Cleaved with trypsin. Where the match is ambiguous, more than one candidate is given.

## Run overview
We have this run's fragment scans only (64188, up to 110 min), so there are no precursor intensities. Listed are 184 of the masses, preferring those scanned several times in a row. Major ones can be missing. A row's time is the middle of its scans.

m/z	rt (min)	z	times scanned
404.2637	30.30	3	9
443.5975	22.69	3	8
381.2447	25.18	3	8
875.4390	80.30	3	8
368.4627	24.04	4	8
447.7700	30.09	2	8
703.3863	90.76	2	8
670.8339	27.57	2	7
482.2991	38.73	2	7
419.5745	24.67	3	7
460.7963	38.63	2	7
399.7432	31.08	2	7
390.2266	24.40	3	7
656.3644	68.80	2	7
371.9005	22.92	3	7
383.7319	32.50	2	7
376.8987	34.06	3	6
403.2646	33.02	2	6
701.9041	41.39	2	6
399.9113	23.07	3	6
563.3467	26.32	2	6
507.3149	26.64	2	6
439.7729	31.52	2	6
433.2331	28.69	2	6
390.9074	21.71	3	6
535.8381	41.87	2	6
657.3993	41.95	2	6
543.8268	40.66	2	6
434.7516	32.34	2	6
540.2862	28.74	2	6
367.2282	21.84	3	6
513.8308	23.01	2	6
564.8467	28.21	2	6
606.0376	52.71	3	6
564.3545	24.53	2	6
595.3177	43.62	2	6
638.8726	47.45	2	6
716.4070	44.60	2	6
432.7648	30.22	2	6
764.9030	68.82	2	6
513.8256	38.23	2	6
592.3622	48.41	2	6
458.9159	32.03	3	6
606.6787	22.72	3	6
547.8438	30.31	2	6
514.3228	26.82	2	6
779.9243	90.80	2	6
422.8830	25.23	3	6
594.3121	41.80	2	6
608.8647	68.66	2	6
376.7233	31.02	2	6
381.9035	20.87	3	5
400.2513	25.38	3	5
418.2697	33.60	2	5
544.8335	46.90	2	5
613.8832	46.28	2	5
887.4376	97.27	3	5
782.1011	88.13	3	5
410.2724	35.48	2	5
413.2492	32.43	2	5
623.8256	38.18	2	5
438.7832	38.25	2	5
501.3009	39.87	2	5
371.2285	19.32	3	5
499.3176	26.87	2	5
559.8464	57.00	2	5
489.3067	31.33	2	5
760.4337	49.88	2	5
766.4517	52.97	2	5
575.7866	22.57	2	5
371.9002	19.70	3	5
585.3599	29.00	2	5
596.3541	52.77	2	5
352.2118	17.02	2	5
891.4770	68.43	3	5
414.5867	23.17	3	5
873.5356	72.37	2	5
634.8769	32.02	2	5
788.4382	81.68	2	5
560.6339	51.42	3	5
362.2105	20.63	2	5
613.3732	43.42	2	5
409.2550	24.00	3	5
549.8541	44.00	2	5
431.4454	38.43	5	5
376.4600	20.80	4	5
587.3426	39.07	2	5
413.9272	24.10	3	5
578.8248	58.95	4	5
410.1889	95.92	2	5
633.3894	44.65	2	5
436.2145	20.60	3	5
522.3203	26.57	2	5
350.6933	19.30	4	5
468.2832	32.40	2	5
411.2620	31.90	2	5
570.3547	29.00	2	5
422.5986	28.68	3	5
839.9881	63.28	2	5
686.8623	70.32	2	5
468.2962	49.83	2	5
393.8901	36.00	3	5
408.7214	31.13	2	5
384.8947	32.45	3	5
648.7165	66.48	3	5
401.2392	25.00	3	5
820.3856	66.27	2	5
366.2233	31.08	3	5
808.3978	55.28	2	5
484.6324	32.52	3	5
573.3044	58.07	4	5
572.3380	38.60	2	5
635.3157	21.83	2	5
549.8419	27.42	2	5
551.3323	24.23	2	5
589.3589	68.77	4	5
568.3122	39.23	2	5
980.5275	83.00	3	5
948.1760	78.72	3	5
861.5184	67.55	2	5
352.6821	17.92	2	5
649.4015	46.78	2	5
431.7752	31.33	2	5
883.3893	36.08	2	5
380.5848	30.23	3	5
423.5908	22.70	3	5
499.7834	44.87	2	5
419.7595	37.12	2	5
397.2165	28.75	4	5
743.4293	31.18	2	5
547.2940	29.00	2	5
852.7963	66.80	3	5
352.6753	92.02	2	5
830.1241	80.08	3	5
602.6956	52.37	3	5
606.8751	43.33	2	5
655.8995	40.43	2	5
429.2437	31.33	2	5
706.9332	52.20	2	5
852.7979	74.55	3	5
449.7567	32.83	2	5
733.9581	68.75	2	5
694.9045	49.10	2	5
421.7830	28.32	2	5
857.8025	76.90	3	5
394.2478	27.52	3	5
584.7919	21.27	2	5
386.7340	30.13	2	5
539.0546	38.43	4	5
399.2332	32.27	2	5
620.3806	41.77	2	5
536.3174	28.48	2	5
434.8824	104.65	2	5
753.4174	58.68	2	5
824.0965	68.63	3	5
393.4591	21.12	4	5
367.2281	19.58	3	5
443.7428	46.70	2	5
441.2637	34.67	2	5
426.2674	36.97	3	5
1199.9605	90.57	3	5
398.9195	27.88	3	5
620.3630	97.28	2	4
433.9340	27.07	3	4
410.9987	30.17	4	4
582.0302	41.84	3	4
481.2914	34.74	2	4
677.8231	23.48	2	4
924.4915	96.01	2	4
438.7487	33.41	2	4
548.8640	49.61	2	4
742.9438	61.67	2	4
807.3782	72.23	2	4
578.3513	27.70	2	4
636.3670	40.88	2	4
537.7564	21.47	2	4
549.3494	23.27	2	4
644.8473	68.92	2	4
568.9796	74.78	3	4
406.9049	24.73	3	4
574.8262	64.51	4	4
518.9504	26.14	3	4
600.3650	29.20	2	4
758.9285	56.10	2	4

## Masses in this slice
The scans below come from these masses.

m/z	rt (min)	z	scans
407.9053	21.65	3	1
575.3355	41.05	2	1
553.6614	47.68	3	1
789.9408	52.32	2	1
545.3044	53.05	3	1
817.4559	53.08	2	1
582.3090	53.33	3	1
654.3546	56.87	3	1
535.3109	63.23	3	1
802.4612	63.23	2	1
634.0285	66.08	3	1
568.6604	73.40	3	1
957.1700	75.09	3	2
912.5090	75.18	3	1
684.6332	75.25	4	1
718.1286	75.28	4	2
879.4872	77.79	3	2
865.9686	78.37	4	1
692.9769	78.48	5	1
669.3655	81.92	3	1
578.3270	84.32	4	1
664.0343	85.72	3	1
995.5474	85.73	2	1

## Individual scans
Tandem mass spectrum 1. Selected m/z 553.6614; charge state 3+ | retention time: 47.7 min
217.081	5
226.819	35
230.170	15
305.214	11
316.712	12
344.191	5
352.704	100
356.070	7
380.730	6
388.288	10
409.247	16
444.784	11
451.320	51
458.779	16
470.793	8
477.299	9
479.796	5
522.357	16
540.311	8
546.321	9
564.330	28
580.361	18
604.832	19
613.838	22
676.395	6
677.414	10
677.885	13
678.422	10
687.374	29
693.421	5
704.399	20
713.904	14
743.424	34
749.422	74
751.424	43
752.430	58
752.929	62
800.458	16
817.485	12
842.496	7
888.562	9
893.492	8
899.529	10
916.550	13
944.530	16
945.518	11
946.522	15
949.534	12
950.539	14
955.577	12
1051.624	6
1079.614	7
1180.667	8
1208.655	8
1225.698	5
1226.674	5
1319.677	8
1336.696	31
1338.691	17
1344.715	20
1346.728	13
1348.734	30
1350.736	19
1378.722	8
ID: (tmtpro)-RQDLVYEK(tmtpro) (prob. 0.99)
Marked peaks: cleaved tag 305.214, b3-NH3++ 344.191, b3++ 352.704, b4++ 409.247, y1 451.320, b5++ 458.779, b6++ 540.311, y2 580.361, b7++ 604.832, b3-NH3 687.374, b3 704.399, y3 743.424, b4-NH3 800.458, b4 817.485, y4 842.496, a5 888.562, b5-NH3 899.529, b5 916.550, y5 955.577, a6 1051.624, b6 1079.614, a7 1180.667, b7 1208.655
Apparently also in the isolation window: (tmtpro)-TASLTDAGNAK(tmtpro) (3+, m/z 552.98): b2 477.299, y2 522.357, b3 564.330, b4 677.414, y4 693.421, b6 893.492

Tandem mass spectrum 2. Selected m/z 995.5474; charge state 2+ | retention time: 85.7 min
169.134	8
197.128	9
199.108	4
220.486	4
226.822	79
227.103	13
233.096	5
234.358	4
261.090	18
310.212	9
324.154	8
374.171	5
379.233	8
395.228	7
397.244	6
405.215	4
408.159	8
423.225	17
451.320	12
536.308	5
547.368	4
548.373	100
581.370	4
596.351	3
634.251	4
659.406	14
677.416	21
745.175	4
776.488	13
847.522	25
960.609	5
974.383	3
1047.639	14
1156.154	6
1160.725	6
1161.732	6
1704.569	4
ID: MEFPEPVISIAVEPK(tmtpro) (prob. 0.99)
Marked peaks: PV-CO internal 169.134, PV internal 197.128, PE-CO internal 199.108, PE internal 227.103, a2 233.096, b2 261.090, PVI internal 310.212, PEP internal 324.154, EFP internal 374.171, PVIS internal 397.244, b3 408.159, PEPV internal 423.225, y1 451.320, PEPVI internal 536.308, y2 548.373, PVISIA internal 581.370, b5 634.251, y3-H2O 659.406, y3 677.416, y4 776.488, y5 847.522, y6 960.609, y7 1047.639, y8 1160.725, y8 M+1 1161.732

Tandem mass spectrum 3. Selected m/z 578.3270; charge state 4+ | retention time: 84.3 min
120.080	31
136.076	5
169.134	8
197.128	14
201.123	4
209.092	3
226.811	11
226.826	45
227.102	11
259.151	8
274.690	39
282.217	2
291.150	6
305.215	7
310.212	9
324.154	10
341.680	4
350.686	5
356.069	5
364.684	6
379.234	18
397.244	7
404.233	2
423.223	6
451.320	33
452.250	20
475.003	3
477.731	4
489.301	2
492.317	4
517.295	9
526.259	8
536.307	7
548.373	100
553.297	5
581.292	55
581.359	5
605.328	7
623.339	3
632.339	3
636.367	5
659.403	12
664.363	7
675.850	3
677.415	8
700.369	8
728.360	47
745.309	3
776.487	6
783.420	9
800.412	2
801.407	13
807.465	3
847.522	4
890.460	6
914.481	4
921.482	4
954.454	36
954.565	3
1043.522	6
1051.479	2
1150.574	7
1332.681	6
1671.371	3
Relative to scan 2, this peptide measures about 320.20 Da heavier. Recurring here: scan 2's y1, y2, y3, y4 and y5. Shifted by that mass: that scan's b2 to 581.292, b3 to 728.360, b5 to 954.454.
ID: (tmtpro)-M(ox)EFPEPVISIAVEPK(tmtpro) (prob. 0.99)
Marked peaks: immonium F 120.080, PV-CO internal 169.134, PV internal 197.128, IS internal 201.123, PE-H2O internal 209.092, PE internal 227.102, y2++ 274.690, cleaved tag 305.215, PVI internal 310.212, PEP internal 324.154, PVIS internal 397.244, PEPV internal 423.223, y1 451.320, b1 452.250, b2-CH4SO 517.295, PEPVI internal 536.307, y2 548.373, a2 553.297, b2 581.292, PEPVIS internal 623.339, y3-H2O 659.403, b3-CH4SO 664.363, y3 677.415, a3 700.369, b3 728.360, y4 776.487, y5 847.522, b5-CH4SO 890.460, b5 954.454, b7 1150.574, b9-H2O 1332.681

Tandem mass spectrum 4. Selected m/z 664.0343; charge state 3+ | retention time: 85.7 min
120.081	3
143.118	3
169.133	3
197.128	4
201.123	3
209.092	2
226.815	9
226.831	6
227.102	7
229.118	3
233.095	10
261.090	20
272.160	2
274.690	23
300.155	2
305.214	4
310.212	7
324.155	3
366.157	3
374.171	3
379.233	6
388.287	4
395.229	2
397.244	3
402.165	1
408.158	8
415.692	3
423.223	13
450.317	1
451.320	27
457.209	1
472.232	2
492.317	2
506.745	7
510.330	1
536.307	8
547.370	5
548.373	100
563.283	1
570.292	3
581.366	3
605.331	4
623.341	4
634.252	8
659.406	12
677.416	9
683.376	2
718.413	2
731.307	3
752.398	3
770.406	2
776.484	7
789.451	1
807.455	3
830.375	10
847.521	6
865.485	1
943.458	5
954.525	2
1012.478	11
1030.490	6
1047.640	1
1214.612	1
The same neutral mass as scan 2, at another charge and at about the same time. The peaks in common include scan 2's b3, b5, y1, y2, y3, y4, y5 and y7.
ID: MEFPEPVISIAVEPK(tmtpro) (prob. 0.99)
Marked peaks: immonium F 120.081, PV-CO internal 169.133, PV internal 197.128, IS internal 201.123, PE-H2O internal 209.092, PE internal 227.102, VE internal 229.118, a2 233.095, b2 261.090, SIA internal 272.160, y2++ 274.690, AVE internal 300.155, cleaved tag 305.214, PVI internal 310.212, PEP internal 324.155, EFP internal 374.171, PVIS internal 397.244, b3 408.158, PEPV internal 423.223, y1 451.320, PVISI internal 510.330, PEPVI internal 536.307, y2 548.373, PVISIA internal 581.366, PEPVIS internal 623.341, b5 634.252, y3-H2O 659.406, y3 677.416, b6 731.307, y4 776.484, b7 830.375, y5 847.521, b8 943.458, b9-H2O 1012.478, b9 1030.490, y7 1047.640, b11 1214.612

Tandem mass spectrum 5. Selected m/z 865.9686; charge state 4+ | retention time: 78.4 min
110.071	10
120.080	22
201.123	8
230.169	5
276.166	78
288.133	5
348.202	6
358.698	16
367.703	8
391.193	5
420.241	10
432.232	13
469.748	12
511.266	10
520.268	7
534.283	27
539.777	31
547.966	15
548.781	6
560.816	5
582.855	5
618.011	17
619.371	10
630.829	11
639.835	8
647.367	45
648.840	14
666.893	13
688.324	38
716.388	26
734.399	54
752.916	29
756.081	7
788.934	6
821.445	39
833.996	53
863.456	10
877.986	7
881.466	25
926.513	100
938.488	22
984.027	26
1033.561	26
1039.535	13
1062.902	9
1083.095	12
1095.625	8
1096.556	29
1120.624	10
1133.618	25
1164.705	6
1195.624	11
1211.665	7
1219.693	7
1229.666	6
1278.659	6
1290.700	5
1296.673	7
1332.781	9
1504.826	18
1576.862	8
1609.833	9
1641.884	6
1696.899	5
ID: (tmtpro)-DNISFGTGVTVVDPLHGDIVK(tmtpro)PAEDTR (prob. 0.99)
Marked peaks: immonium H 110.071, immonium F 120.080, IS internal 201.123, y2 276.166, PLH internal 348.202, y3 391.193, b1 420.241, b2 534.283, y12+++ 547.966, y7++ 560.816, y14+++ 618.011, a3 619.371, b3 647.367, y9++ 666.893, y6 688.324, b4-H2O 716.388, b4 734.399, y11++ 752.916, y18+++ 756.081, y12++ 821.445, b5-H2O 863.456, y13++ 877.986, b5 881.466, y14++ 926.513, b6 938.488, y15++ 984.027, y16++ 1033.561, b7 1039.535, y17++ 1083.095, b8 1096.556, y7 1120.624, y18++ 1133.618, b9 1195.624, y20++ 1211.665, y8 1219.693, b10-H2O 1278.659, y22++ 1290.700, b10 1296.673, y9 1332.781, y11 1504.826, b13 1609.833, y12 1641.884

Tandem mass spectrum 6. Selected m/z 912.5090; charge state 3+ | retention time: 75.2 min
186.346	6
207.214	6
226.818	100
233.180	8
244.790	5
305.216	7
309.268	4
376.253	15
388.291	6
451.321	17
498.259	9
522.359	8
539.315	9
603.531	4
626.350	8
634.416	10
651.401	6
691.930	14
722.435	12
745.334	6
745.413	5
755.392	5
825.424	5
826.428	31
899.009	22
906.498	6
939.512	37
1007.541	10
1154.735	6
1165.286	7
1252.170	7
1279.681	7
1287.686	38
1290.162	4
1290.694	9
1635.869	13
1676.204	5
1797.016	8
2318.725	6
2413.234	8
ID: (tmtpro)-AYSAELPAMDDLK(tmtpro)AEAK(tmtpro) (prob. 0.98)
Marked peaks: cleaved tag 305.216, b1 376.253, y1 451.321, y2 522.359, b2 539.315, b3 626.350, y6++ 634.416, y3 651.401, y7++ 691.930, y4 722.435, b5 826.428, y11++ 899.009, precursor-H2O+++ 906.498, b6 939.512, b13++ 1007.541, y5 1154.735, y11 1797.016

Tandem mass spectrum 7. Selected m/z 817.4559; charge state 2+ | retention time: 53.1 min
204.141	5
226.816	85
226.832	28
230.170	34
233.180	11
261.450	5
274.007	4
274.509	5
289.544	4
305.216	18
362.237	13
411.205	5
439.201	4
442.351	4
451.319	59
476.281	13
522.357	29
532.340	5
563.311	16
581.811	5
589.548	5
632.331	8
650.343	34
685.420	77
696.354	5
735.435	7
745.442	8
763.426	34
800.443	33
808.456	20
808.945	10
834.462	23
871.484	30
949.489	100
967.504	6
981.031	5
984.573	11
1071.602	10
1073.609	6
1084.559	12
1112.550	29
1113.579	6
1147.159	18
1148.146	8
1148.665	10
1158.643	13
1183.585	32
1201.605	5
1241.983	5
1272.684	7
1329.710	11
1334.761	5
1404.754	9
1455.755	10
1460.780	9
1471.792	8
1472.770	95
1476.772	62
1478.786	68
ID: (tmtpro)-GNSSLADYAK(tmtpro) (prob. 0.99)
Marked peaks: cleaved tag 305.216, b1 362.237, y1 451.319, b2 476.281, y2 522.357, b3 563.311, b4-H2O 632.331, b4 650.343, y3 685.420, a5 735.435, b5 763.426, y4 800.443, precursor-H2O++ 808.456, precursor-NH3++ 808.945, b6 834.462, y5 871.484, b7 949.489, y6 984.573, y7 1071.602, a8 1084.559, b8 1112.550, y8 1158.643, b9 1183.585, y9 1272.684

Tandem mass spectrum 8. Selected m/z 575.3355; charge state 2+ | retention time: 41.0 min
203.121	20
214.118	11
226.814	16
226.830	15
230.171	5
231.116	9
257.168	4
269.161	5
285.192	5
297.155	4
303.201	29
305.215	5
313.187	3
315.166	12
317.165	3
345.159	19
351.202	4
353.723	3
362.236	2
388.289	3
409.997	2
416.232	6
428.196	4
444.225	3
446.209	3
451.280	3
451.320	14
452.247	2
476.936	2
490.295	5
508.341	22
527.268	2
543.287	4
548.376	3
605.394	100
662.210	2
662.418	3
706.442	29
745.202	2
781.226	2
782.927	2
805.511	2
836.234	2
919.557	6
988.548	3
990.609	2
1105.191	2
ID: MVGGVTPGK(tmtpro) (prob. 0.99)
Marked peaks: a2 203.121, VGG internal 214.118, b2 231.116, cleaved tag 305.215, VGGV internal 313.187, GGVT internal 315.166, a4 317.165, b4 345.159, y4++ 353.723, a5 416.232, b5 444.225, y1 451.320, y2 508.341, b6-H2O 527.268, y3 605.394, y4 706.442, y5 805.511, y7 919.557

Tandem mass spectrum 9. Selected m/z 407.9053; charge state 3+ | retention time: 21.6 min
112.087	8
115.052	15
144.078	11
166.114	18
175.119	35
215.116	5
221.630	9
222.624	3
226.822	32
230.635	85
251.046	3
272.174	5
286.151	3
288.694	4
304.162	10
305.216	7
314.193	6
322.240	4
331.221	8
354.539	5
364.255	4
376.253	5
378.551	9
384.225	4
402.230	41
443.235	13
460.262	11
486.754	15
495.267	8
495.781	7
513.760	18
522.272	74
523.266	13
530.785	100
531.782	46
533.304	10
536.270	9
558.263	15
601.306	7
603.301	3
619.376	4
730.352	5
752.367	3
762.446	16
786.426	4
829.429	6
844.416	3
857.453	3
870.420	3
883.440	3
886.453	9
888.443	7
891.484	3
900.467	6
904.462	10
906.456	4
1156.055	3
ID: no peptide assigned

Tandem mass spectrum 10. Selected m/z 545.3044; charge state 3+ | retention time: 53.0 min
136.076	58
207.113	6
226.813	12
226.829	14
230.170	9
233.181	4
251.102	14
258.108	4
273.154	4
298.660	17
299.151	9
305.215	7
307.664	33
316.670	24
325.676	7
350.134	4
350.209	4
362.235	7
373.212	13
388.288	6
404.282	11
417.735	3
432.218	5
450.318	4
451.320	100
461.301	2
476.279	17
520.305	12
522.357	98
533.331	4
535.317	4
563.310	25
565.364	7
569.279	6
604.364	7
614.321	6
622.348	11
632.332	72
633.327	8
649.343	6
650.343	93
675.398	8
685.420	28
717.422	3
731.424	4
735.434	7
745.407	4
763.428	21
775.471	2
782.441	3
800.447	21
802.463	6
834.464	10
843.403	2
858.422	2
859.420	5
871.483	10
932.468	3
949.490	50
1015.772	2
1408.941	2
The same neutral mass as scan 7, in a different charge state and at about the same time. Recurring here: scan 7's b5, b6, b7, y1, y2, y3, y4 and y5.
ID: (tmtpro)-GNSSLADYAK(tmtpro) (prob. 0.99)
Marked peaks: immonium Y 136.076, cleaved tag 305.215, ADY internal 350.134, b1 362.235, y1 451.320, b2 476.279, y2 522.357, a3 535.317, b3 563.310, a4 622.348, b4-H2O 632.332, b4 650.343, y3 685.420, a5 735.434, b5 763.428, y4-H2O 782.441, y4 800.447, b6 834.464, y5 871.483, b7-NH3 932.468, b7 949.490

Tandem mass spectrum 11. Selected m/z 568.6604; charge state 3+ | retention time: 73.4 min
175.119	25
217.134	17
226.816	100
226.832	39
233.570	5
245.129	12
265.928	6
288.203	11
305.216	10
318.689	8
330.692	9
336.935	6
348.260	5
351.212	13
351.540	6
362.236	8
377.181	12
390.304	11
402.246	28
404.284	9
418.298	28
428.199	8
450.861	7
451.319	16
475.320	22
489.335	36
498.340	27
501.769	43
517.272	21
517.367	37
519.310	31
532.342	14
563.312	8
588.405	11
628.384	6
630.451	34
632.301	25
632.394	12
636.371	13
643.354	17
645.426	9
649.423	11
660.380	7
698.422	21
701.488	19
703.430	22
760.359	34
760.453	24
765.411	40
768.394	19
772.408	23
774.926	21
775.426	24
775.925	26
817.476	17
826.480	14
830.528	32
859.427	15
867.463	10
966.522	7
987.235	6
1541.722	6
ID: (tmtpro)-LAM(ox)ELQAEPIIR (prob. 0.99)
Marked peaks: y1 175.119, y2 288.203, cleaved tag 305.216, a1 390.304, b1 418.298, b2 489.335, y4 498.340, b3 636.371, y6 698.422, b4 765.411, y7 826.480

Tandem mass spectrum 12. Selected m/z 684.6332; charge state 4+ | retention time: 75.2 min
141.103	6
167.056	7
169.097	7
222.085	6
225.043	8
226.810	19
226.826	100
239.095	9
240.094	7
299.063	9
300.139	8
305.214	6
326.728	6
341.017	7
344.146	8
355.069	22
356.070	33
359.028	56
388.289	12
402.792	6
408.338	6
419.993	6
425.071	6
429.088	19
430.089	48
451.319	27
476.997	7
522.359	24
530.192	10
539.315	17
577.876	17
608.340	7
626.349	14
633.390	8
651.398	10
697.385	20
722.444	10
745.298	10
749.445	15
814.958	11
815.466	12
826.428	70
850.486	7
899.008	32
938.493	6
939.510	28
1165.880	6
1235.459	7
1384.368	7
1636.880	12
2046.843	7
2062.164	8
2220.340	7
The same neutral mass as scan 6, in a different charge state and at about the same time. Shared peaks include that scan's b3, b5, b6, y1, y2, y3, y4 and y11++.
ID: (tmtpro)-AYSAELPAMDDLK(tmtpro)AEAK(tmtpro) (prob. 0.99)
Marked peaks: PAM internal 300.139, cleaved tag 305.214, DDL internal 344.146, y1 451.319, y2 522.359, PAMDD internal 530.192, b2 539.315, y5++ 577.876, b3-H2O 608.340, b3 626.349, y3-H2O 633.390, y3 651.398, b4 697.385, y4 722.444, y8++ 749.445, y9++ 814.958, y9++ M+1 815.466, b5 826.428, y10++ 850.486, y11++ 899.008, b6 939.510

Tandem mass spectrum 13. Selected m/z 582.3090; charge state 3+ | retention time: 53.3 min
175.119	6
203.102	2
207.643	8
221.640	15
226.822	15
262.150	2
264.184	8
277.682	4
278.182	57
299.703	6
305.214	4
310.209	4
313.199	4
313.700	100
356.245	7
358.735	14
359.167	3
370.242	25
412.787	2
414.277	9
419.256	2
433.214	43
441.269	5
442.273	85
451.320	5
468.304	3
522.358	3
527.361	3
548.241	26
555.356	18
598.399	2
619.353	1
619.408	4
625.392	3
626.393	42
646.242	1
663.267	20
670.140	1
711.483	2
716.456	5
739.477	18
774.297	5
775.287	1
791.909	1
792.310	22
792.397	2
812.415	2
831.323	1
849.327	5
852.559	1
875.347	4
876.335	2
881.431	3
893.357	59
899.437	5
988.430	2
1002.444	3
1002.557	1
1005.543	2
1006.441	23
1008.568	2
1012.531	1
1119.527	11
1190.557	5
ID: (tmtpro)-HLALITEDDGNSR (prob. 0.99)
Marked peaks: y1 175.119, b1++ 221.640, y2 262.150, b2++ 278.182, cleaved tag 305.214, b3++ 313.700, y3-NH3 359.167, b4++ 370.242, a1 414.277, y4 433.214, b1 442.273, b6-H2O++ 468.304, a2 527.361, y5 548.241, b2 555.356, a3 598.399, b3 626.393, y6-NH3 646.242, y6 663.267, a4 711.483, b4 739.477, y7-H2O 774.297, y7-NH3 775.287, y7 792.310, b5 852.559, y8-H2O 875.347, y8-NH3 876.335, y8 893.357, y9-H2O 988.430, y9 1006.441, y10 1119.527, y11 1190.557

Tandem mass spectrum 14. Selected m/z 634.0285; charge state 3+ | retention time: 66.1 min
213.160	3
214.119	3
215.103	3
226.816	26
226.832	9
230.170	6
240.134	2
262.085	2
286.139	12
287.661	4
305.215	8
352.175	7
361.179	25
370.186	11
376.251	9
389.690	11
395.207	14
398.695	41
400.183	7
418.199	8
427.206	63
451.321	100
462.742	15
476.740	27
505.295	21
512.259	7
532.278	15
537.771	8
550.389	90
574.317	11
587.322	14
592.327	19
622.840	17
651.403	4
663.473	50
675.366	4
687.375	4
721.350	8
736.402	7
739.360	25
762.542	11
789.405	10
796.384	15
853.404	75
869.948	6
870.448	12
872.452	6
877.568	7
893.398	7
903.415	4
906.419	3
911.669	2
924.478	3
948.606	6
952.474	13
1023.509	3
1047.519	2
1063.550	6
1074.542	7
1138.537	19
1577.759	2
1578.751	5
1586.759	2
ID: (tmtpro)-AESM(ox)GGVADVLVK(tmtpro) (prob. 0.99)
Marked peaks: VL internal 213.160, GGV internal 214.119, DV internal 215.103, M(ox)GG internal 262.085, VAD internal 286.139, cleaved tag 305.215, b1 376.251, y1 451.321, b2 505.295, y2 550.389, b3-H2O 574.317, b3 592.327, y3 663.473, b4-CH4SO 675.366, b4-H2O 721.350, b4 739.360, y4 762.542, b6-CH4SO 789.405, b5 796.384, b6 853.404, y5 877.568, a7 924.478, y6 948.606, b7 952.474, b8 1023.509, b9-CH4SO 1074.542, b9 1138.537

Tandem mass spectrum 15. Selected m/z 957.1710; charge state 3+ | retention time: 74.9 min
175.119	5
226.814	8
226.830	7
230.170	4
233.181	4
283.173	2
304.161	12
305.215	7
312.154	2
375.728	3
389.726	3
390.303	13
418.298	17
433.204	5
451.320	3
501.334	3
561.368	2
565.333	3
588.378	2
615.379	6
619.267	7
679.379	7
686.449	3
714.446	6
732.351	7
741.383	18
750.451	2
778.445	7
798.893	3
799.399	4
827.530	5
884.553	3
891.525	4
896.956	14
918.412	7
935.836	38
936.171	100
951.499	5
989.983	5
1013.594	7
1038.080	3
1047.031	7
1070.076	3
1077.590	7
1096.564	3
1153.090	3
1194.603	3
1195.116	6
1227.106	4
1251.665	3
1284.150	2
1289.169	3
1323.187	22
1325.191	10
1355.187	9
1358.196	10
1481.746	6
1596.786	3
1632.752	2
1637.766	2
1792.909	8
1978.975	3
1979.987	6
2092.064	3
ID: (tmtpro)-IM(ox)NVLGEPVDMK(tmtpro)GEIGEEER (prob. 0.99)
Marked peaks: y1 175.119, y2 304.161, cleaved tag 305.215, PVD internal 312.154, a1 390.303, b1 418.298, y3 433.204, b2-CH4SO 501.334, b2 565.333, b3-CH4SO 615.379, y5 619.267, b3 679.379, b4-CH4SO 714.446, y6 732.351, y10++ 741.383, a4 750.451, b4 778.445, y11++ 798.893, y11++ M+1 799.399, b5-CH4SO 827.530, b6-CH4SO 884.553, b5 891.525, y13++ 896.956, y8 918.412, precursor-CH4SO+++ 935.836, precursor-CH4SO+++ M+1 936.171, precursor-NH3+++ 951.499, y15++ 989.983, b7-CH4SO 1013.594, b7 1077.590, y18++ 1153.090, y10 1481.746, y11 1596.786, y13 1792.909, y15 1978.975, y15 M+1 1979.987, y16 2092.064

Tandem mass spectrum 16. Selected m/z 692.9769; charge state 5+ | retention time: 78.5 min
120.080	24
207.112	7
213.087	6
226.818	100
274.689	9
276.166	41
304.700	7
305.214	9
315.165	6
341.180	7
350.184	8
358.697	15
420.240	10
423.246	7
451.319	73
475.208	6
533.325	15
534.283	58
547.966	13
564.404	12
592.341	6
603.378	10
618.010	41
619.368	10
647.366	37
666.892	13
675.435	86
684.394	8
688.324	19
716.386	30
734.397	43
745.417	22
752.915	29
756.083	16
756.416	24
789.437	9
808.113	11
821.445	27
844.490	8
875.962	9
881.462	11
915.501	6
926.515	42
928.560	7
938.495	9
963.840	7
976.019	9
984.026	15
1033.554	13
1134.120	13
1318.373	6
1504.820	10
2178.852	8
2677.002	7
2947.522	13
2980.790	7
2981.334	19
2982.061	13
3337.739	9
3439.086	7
Same neutral mass as scan 5, at another charge and at about the same time. The peaks in common include scan 5's y11++, y12++, y12+++, y14++, y14+++, y15++, y16++ and y18+++.
ID: (tmtpro)-DNISFGTGVTVVDPLHGDIVK(tmtpro)PAEDTR (prob. 0.99)
Marked peaks: immonium F 120.080, DP internal 213.087, y2 276.166, cleaved tag 305.214, NIS internal 315.165, b1 420.240, b2 534.283, y12+++ 547.966, y14+++ 618.010, a3 619.368, b3 647.366, y9++ 666.892, y6 688.324, b4-H2O 716.386, b4 734.397, y11++ 752.915, y18+++ 756.083, y18+++ M+1 756.416, y20+++ 808.113, y12++ 821.445, b5 881.462, y14++ 926.515, b6 938.495, y15++ 984.026, y16++ 1033.554, y11 1504.820

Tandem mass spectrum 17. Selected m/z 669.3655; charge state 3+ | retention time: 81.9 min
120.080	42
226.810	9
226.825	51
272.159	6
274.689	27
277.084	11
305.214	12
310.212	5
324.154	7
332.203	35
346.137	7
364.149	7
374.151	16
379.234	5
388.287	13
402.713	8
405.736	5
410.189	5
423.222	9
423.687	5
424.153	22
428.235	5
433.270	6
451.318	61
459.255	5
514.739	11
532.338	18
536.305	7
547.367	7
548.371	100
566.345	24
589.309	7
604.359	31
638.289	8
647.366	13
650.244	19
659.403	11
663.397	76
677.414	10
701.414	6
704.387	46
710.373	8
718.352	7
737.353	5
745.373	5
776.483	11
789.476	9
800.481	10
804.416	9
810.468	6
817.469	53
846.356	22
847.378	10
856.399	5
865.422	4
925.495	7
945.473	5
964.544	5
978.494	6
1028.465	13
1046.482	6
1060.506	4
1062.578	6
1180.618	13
Compared with scan 3, this peptide measures about 304.20 Da lighter. Shared peaks include that scan's y1, y2, y2++, y3 and y4. Shifted by that mass: scan 3's b2 to 277.084, b3 to 424.153, b5 to 650.244.
ID: M(ox)EFPEPVISIAVEPK(tmtpro) (prob. 0.99)
Marked peaks: immonium F 120.080, SIA internal 272.159, y2++ 274.689, b2 277.084, cleaved tag 305.214, PVI internal 310.212, PEP internal 324.154, PEPV internal 423.222, b3 424.153, y1 451.318, PEPVI internal 536.305, y2 548.371, b5 650.244, y3-H2O 659.403, y3 677.414, y4 776.483, b9-H2O 1028.465, b9 1046.482

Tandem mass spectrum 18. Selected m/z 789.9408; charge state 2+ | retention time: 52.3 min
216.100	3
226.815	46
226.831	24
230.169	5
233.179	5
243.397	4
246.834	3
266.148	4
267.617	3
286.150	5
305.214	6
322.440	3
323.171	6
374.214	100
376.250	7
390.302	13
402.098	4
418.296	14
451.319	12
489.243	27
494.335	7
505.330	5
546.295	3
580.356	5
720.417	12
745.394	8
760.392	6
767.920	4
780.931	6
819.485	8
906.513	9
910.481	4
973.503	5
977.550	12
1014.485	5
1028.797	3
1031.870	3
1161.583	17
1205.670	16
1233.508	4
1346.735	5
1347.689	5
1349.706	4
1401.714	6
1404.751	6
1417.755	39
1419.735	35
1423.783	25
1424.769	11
ID: (tmtpro)-ISTNVSAIN(deam)AQR (prob. 0.99)
Marked peaks: y2-NH3 286.150, cleaved tag 305.214, y3 374.214, a1 390.302, b1 418.296, y4 489.243, b2 505.330, b4 720.417, y7 760.392, precursor-H2O++ 780.931, b5 819.485, b6 906.513, y9 973.503, b7 977.550, y11 1161.583, b9 1205.670, b11 1404.751

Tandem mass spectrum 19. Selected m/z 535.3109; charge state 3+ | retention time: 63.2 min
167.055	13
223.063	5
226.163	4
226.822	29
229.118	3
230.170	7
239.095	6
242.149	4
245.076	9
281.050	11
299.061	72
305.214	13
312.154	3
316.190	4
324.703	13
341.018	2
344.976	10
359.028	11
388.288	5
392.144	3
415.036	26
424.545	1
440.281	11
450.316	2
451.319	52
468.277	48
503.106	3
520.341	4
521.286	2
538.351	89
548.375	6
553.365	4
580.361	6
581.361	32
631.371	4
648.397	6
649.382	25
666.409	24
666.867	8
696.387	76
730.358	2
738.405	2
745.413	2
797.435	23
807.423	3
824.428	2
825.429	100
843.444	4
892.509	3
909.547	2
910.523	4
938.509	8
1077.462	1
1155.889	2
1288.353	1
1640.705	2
ID: (tmtpro)-YIDELQSK(tmtpro) (prob. 0.99)
Marked peaks: y1++ 226.163, ID internal 229.118, LQ internal 242.149, DE internal 245.076, cleaved tag 305.214, y3-H2O++ 324.703, a1 440.281, y1 451.319, b1 468.277, y2-H2O 520.341, y2 538.351, a2 553.365, b2 581.361, y3-H2O 648.397, y3-NH3 649.382, y3 666.409, b3 696.387, a4 797.435, b4-H2O 807.423, b4 825.429, a5 910.523, b5 938.509

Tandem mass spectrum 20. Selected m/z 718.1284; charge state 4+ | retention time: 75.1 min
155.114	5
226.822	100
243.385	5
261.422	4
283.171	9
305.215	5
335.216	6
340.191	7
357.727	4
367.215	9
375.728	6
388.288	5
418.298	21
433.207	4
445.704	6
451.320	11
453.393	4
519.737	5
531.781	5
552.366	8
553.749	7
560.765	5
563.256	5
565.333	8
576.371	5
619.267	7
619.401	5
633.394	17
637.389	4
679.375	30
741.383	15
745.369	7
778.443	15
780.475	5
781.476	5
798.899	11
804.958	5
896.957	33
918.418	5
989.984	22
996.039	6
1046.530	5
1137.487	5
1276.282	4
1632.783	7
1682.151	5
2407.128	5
Same neutral mass as scan 15, in a different charge state and at about the same time. Shared peaks include that scan's b4, y3, y5, y8, y10++, y11++, y13++ and y15++.
ID: (tmtpro)-IM(ox)NVLGEPVDMK(tmtpro)GEIGEEER (prob. 0.99)
Marked peaks: cleaved tag 305.215, b1 418.298, y3 433.207, b2 565.333, y5 619.267, b3 679.375, y10++ 741.383, b4 778.443, y11++ 798.899, y13++ 896.957, y8 918.418, y15++ 989.984, y16++ 1046.530

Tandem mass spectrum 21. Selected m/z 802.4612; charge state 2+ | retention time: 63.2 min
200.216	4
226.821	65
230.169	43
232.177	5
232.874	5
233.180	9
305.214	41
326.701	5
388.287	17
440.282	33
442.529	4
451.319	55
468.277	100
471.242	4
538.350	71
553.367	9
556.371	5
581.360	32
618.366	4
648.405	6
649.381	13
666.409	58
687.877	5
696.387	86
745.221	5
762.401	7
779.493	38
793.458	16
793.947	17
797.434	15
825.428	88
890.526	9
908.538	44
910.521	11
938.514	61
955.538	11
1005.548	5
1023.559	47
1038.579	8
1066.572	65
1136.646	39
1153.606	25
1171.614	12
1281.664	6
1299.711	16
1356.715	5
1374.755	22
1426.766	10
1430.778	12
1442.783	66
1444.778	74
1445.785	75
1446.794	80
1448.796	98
Same neutral mass as scan 19, at another charge and at about the same time. Shared peaks include scan 19's b1, b2, b3, b4, b5, y1, y2 and y3.
ID: (tmtpro)-YIDELQSK(tmtpro) (prob. 0.99)
Marked peaks: cleaved tag 305.214, a1 440.282, y1 451.319, b1 468.277, IDEL internal 471.242, y2 538.350, a2 553.367, b2 581.360, y3-H2O 648.405, y3-NH3 649.381, y3 666.409, b3 696.387, y4 779.493, precursor-H2O++ 793.458, precursor-NH3++ 793.947, a4 797.434, b4 825.428, y5-H2O 890.526, y5 908.538, a5 910.521, b5 938.514, y6-H2O 1005.548, y6 1023.559, a6 1038.579, b6 1066.572, y7 1136.646, b7 1153.606

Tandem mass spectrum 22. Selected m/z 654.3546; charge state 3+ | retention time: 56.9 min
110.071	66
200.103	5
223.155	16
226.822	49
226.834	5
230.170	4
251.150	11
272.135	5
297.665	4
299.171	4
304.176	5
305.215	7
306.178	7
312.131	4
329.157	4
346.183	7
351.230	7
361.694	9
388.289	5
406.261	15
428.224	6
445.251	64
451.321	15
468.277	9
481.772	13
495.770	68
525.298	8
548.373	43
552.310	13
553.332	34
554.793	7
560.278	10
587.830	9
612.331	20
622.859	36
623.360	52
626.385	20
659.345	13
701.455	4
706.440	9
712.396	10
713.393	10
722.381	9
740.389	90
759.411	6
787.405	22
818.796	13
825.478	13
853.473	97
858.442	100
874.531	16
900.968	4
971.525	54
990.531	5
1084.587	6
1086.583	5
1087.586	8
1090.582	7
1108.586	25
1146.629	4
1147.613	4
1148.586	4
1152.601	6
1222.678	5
ID: (tmtpro)-YGSQIHIAQVDVGNR (prob. 0.99)
Marked peaks: immonium H 110.071, AQ internal 200.103, IH-CO internal 223.155, IH internal 251.150, y2-NH3 272.135, AQV internal 299.171, cleaved tag 305.215, y3-NH3 329.157, y3 346.183, y4-NH3 428.224, y4 445.251, b1 468.277, b6++ 495.770, b2 525.298, b7++ 552.310, y10++ 554.793, y5 560.278, b8++ 587.830, b3 612.331, y6 659.345, a4 712.396, b4-H2O 722.381, b4 740.389, y7 787.405, a5 825.478, b5 853.473, y8 858.442, y9 971.525, b6 990.531, b7-NH3 1086.583, y10-H2O 1090.582, y10 1108.586

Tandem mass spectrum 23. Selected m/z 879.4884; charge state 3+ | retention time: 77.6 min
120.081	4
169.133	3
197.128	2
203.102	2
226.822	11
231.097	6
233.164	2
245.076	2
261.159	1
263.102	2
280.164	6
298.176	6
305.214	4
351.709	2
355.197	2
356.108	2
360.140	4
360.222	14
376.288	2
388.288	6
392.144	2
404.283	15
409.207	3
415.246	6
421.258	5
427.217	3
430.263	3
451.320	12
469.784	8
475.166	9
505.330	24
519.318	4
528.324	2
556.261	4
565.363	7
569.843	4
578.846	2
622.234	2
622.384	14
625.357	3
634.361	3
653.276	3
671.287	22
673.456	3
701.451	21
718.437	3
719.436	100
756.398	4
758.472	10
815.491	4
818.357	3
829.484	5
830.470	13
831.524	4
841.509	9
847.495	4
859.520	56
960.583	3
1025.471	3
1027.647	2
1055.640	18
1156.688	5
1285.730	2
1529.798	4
ID: (tmtpro)-VTPVGTPVTEEDFLQPGNK(tmtpro) (prob. 0.99)
Marked peaks: immonium F 120.081, PV-CO internal 169.133, PV internal 197.128, TE-CO internal 203.102, TE internal 231.097, FL-CO internal 233.164, ED internal 245.076, FL internal 261.159, DF internal 263.102, TPV-H2O internal 280.164, TPV internal 298.176, cleaved tag 305.214, y4-NH3++ 351.709, TPVG internal 355.197, TEE internal 360.140, y4++ 360.222, a1 376.288, EDF internal 392.144, b1 404.283, PVTE internal 427.217, y1 451.320, TEED internal 475.166, b2 505.330, PVTEE internal 556.261, y2 565.363, y3 622.384, PVTEED internal 671.287, a4 673.456, b4 701.451, y4 719.436, b5 758.472, y5-NH3 830.470, a6 831.524, b6-H2O 841.509, y5 847.495, b6 859.520, y6 960.583, a8 1027.647, b8 1055.640, b9 1156.688, b10 1285.730, b12 1529.798

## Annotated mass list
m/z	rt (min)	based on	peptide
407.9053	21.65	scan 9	unknown
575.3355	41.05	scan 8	MVGGVTPGK(tmtpro)
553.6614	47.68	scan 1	(tmtpro)-RQDLVYEK(tmtpro)
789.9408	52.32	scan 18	(tmtpro)-ISTNVSAIN(deam)AQR
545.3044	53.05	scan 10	(tmtpro)-GNSSLADYAK(tmtpro)
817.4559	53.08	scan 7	(tmtpro)-GNSSLADYAK(tmtpro)
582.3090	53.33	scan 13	(tmtpro)-HLALITEDDGNSR
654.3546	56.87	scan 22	(tmtpro)-YGSQIHIAQVDVGNR
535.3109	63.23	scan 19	(tmtpro)-YIDELQSK(tmtpro)
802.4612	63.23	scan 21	(tmtpro)-YIDELQSK(tmtpro)
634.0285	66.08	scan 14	(tmtpro)-AESM(ox)GGVADVLVK(tmtpro)
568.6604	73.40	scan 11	(tmtpro)-LAM(ox)ELQAEPIIR
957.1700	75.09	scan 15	(tmtpro)-IM(ox)NVLGEPVDMK(tmtpro)GEIGEEER
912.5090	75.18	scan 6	(tmtpro)-AYSAELPAMDDLK(tmtpro)AEAK(tmtpro)
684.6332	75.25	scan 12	(tmtpro)-AYSAELPAMDDLK(tmtpro)AEAK(tmtpro)
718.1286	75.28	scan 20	(tmtpro)-IM(ox)NVLGEPVDMK(tmtpro)GEIGEEER
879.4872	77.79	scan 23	(tmtpro)-VTPVGTPVTEEDFLQPGNK(tmtpro)
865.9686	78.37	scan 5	(tmtpro)-DNISFGTGVTVVDPLHGDIVK(tmtpro)PAEDTR
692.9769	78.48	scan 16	(tmtpro)-DNISFGTGVTVVDPLHGDIVK(tmtpro)PAEDTR
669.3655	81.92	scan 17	M(ox)EFPEPVISIAVEPK(tmtpro)
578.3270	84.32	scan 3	(tmtpro)-M(ox)EFPEPVISIAVEPK(tmtpro)
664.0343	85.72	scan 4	MEFPEPVISIAVEPK(tmtpro)
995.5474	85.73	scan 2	MEFPEPVISIAVEPK(tmtpro)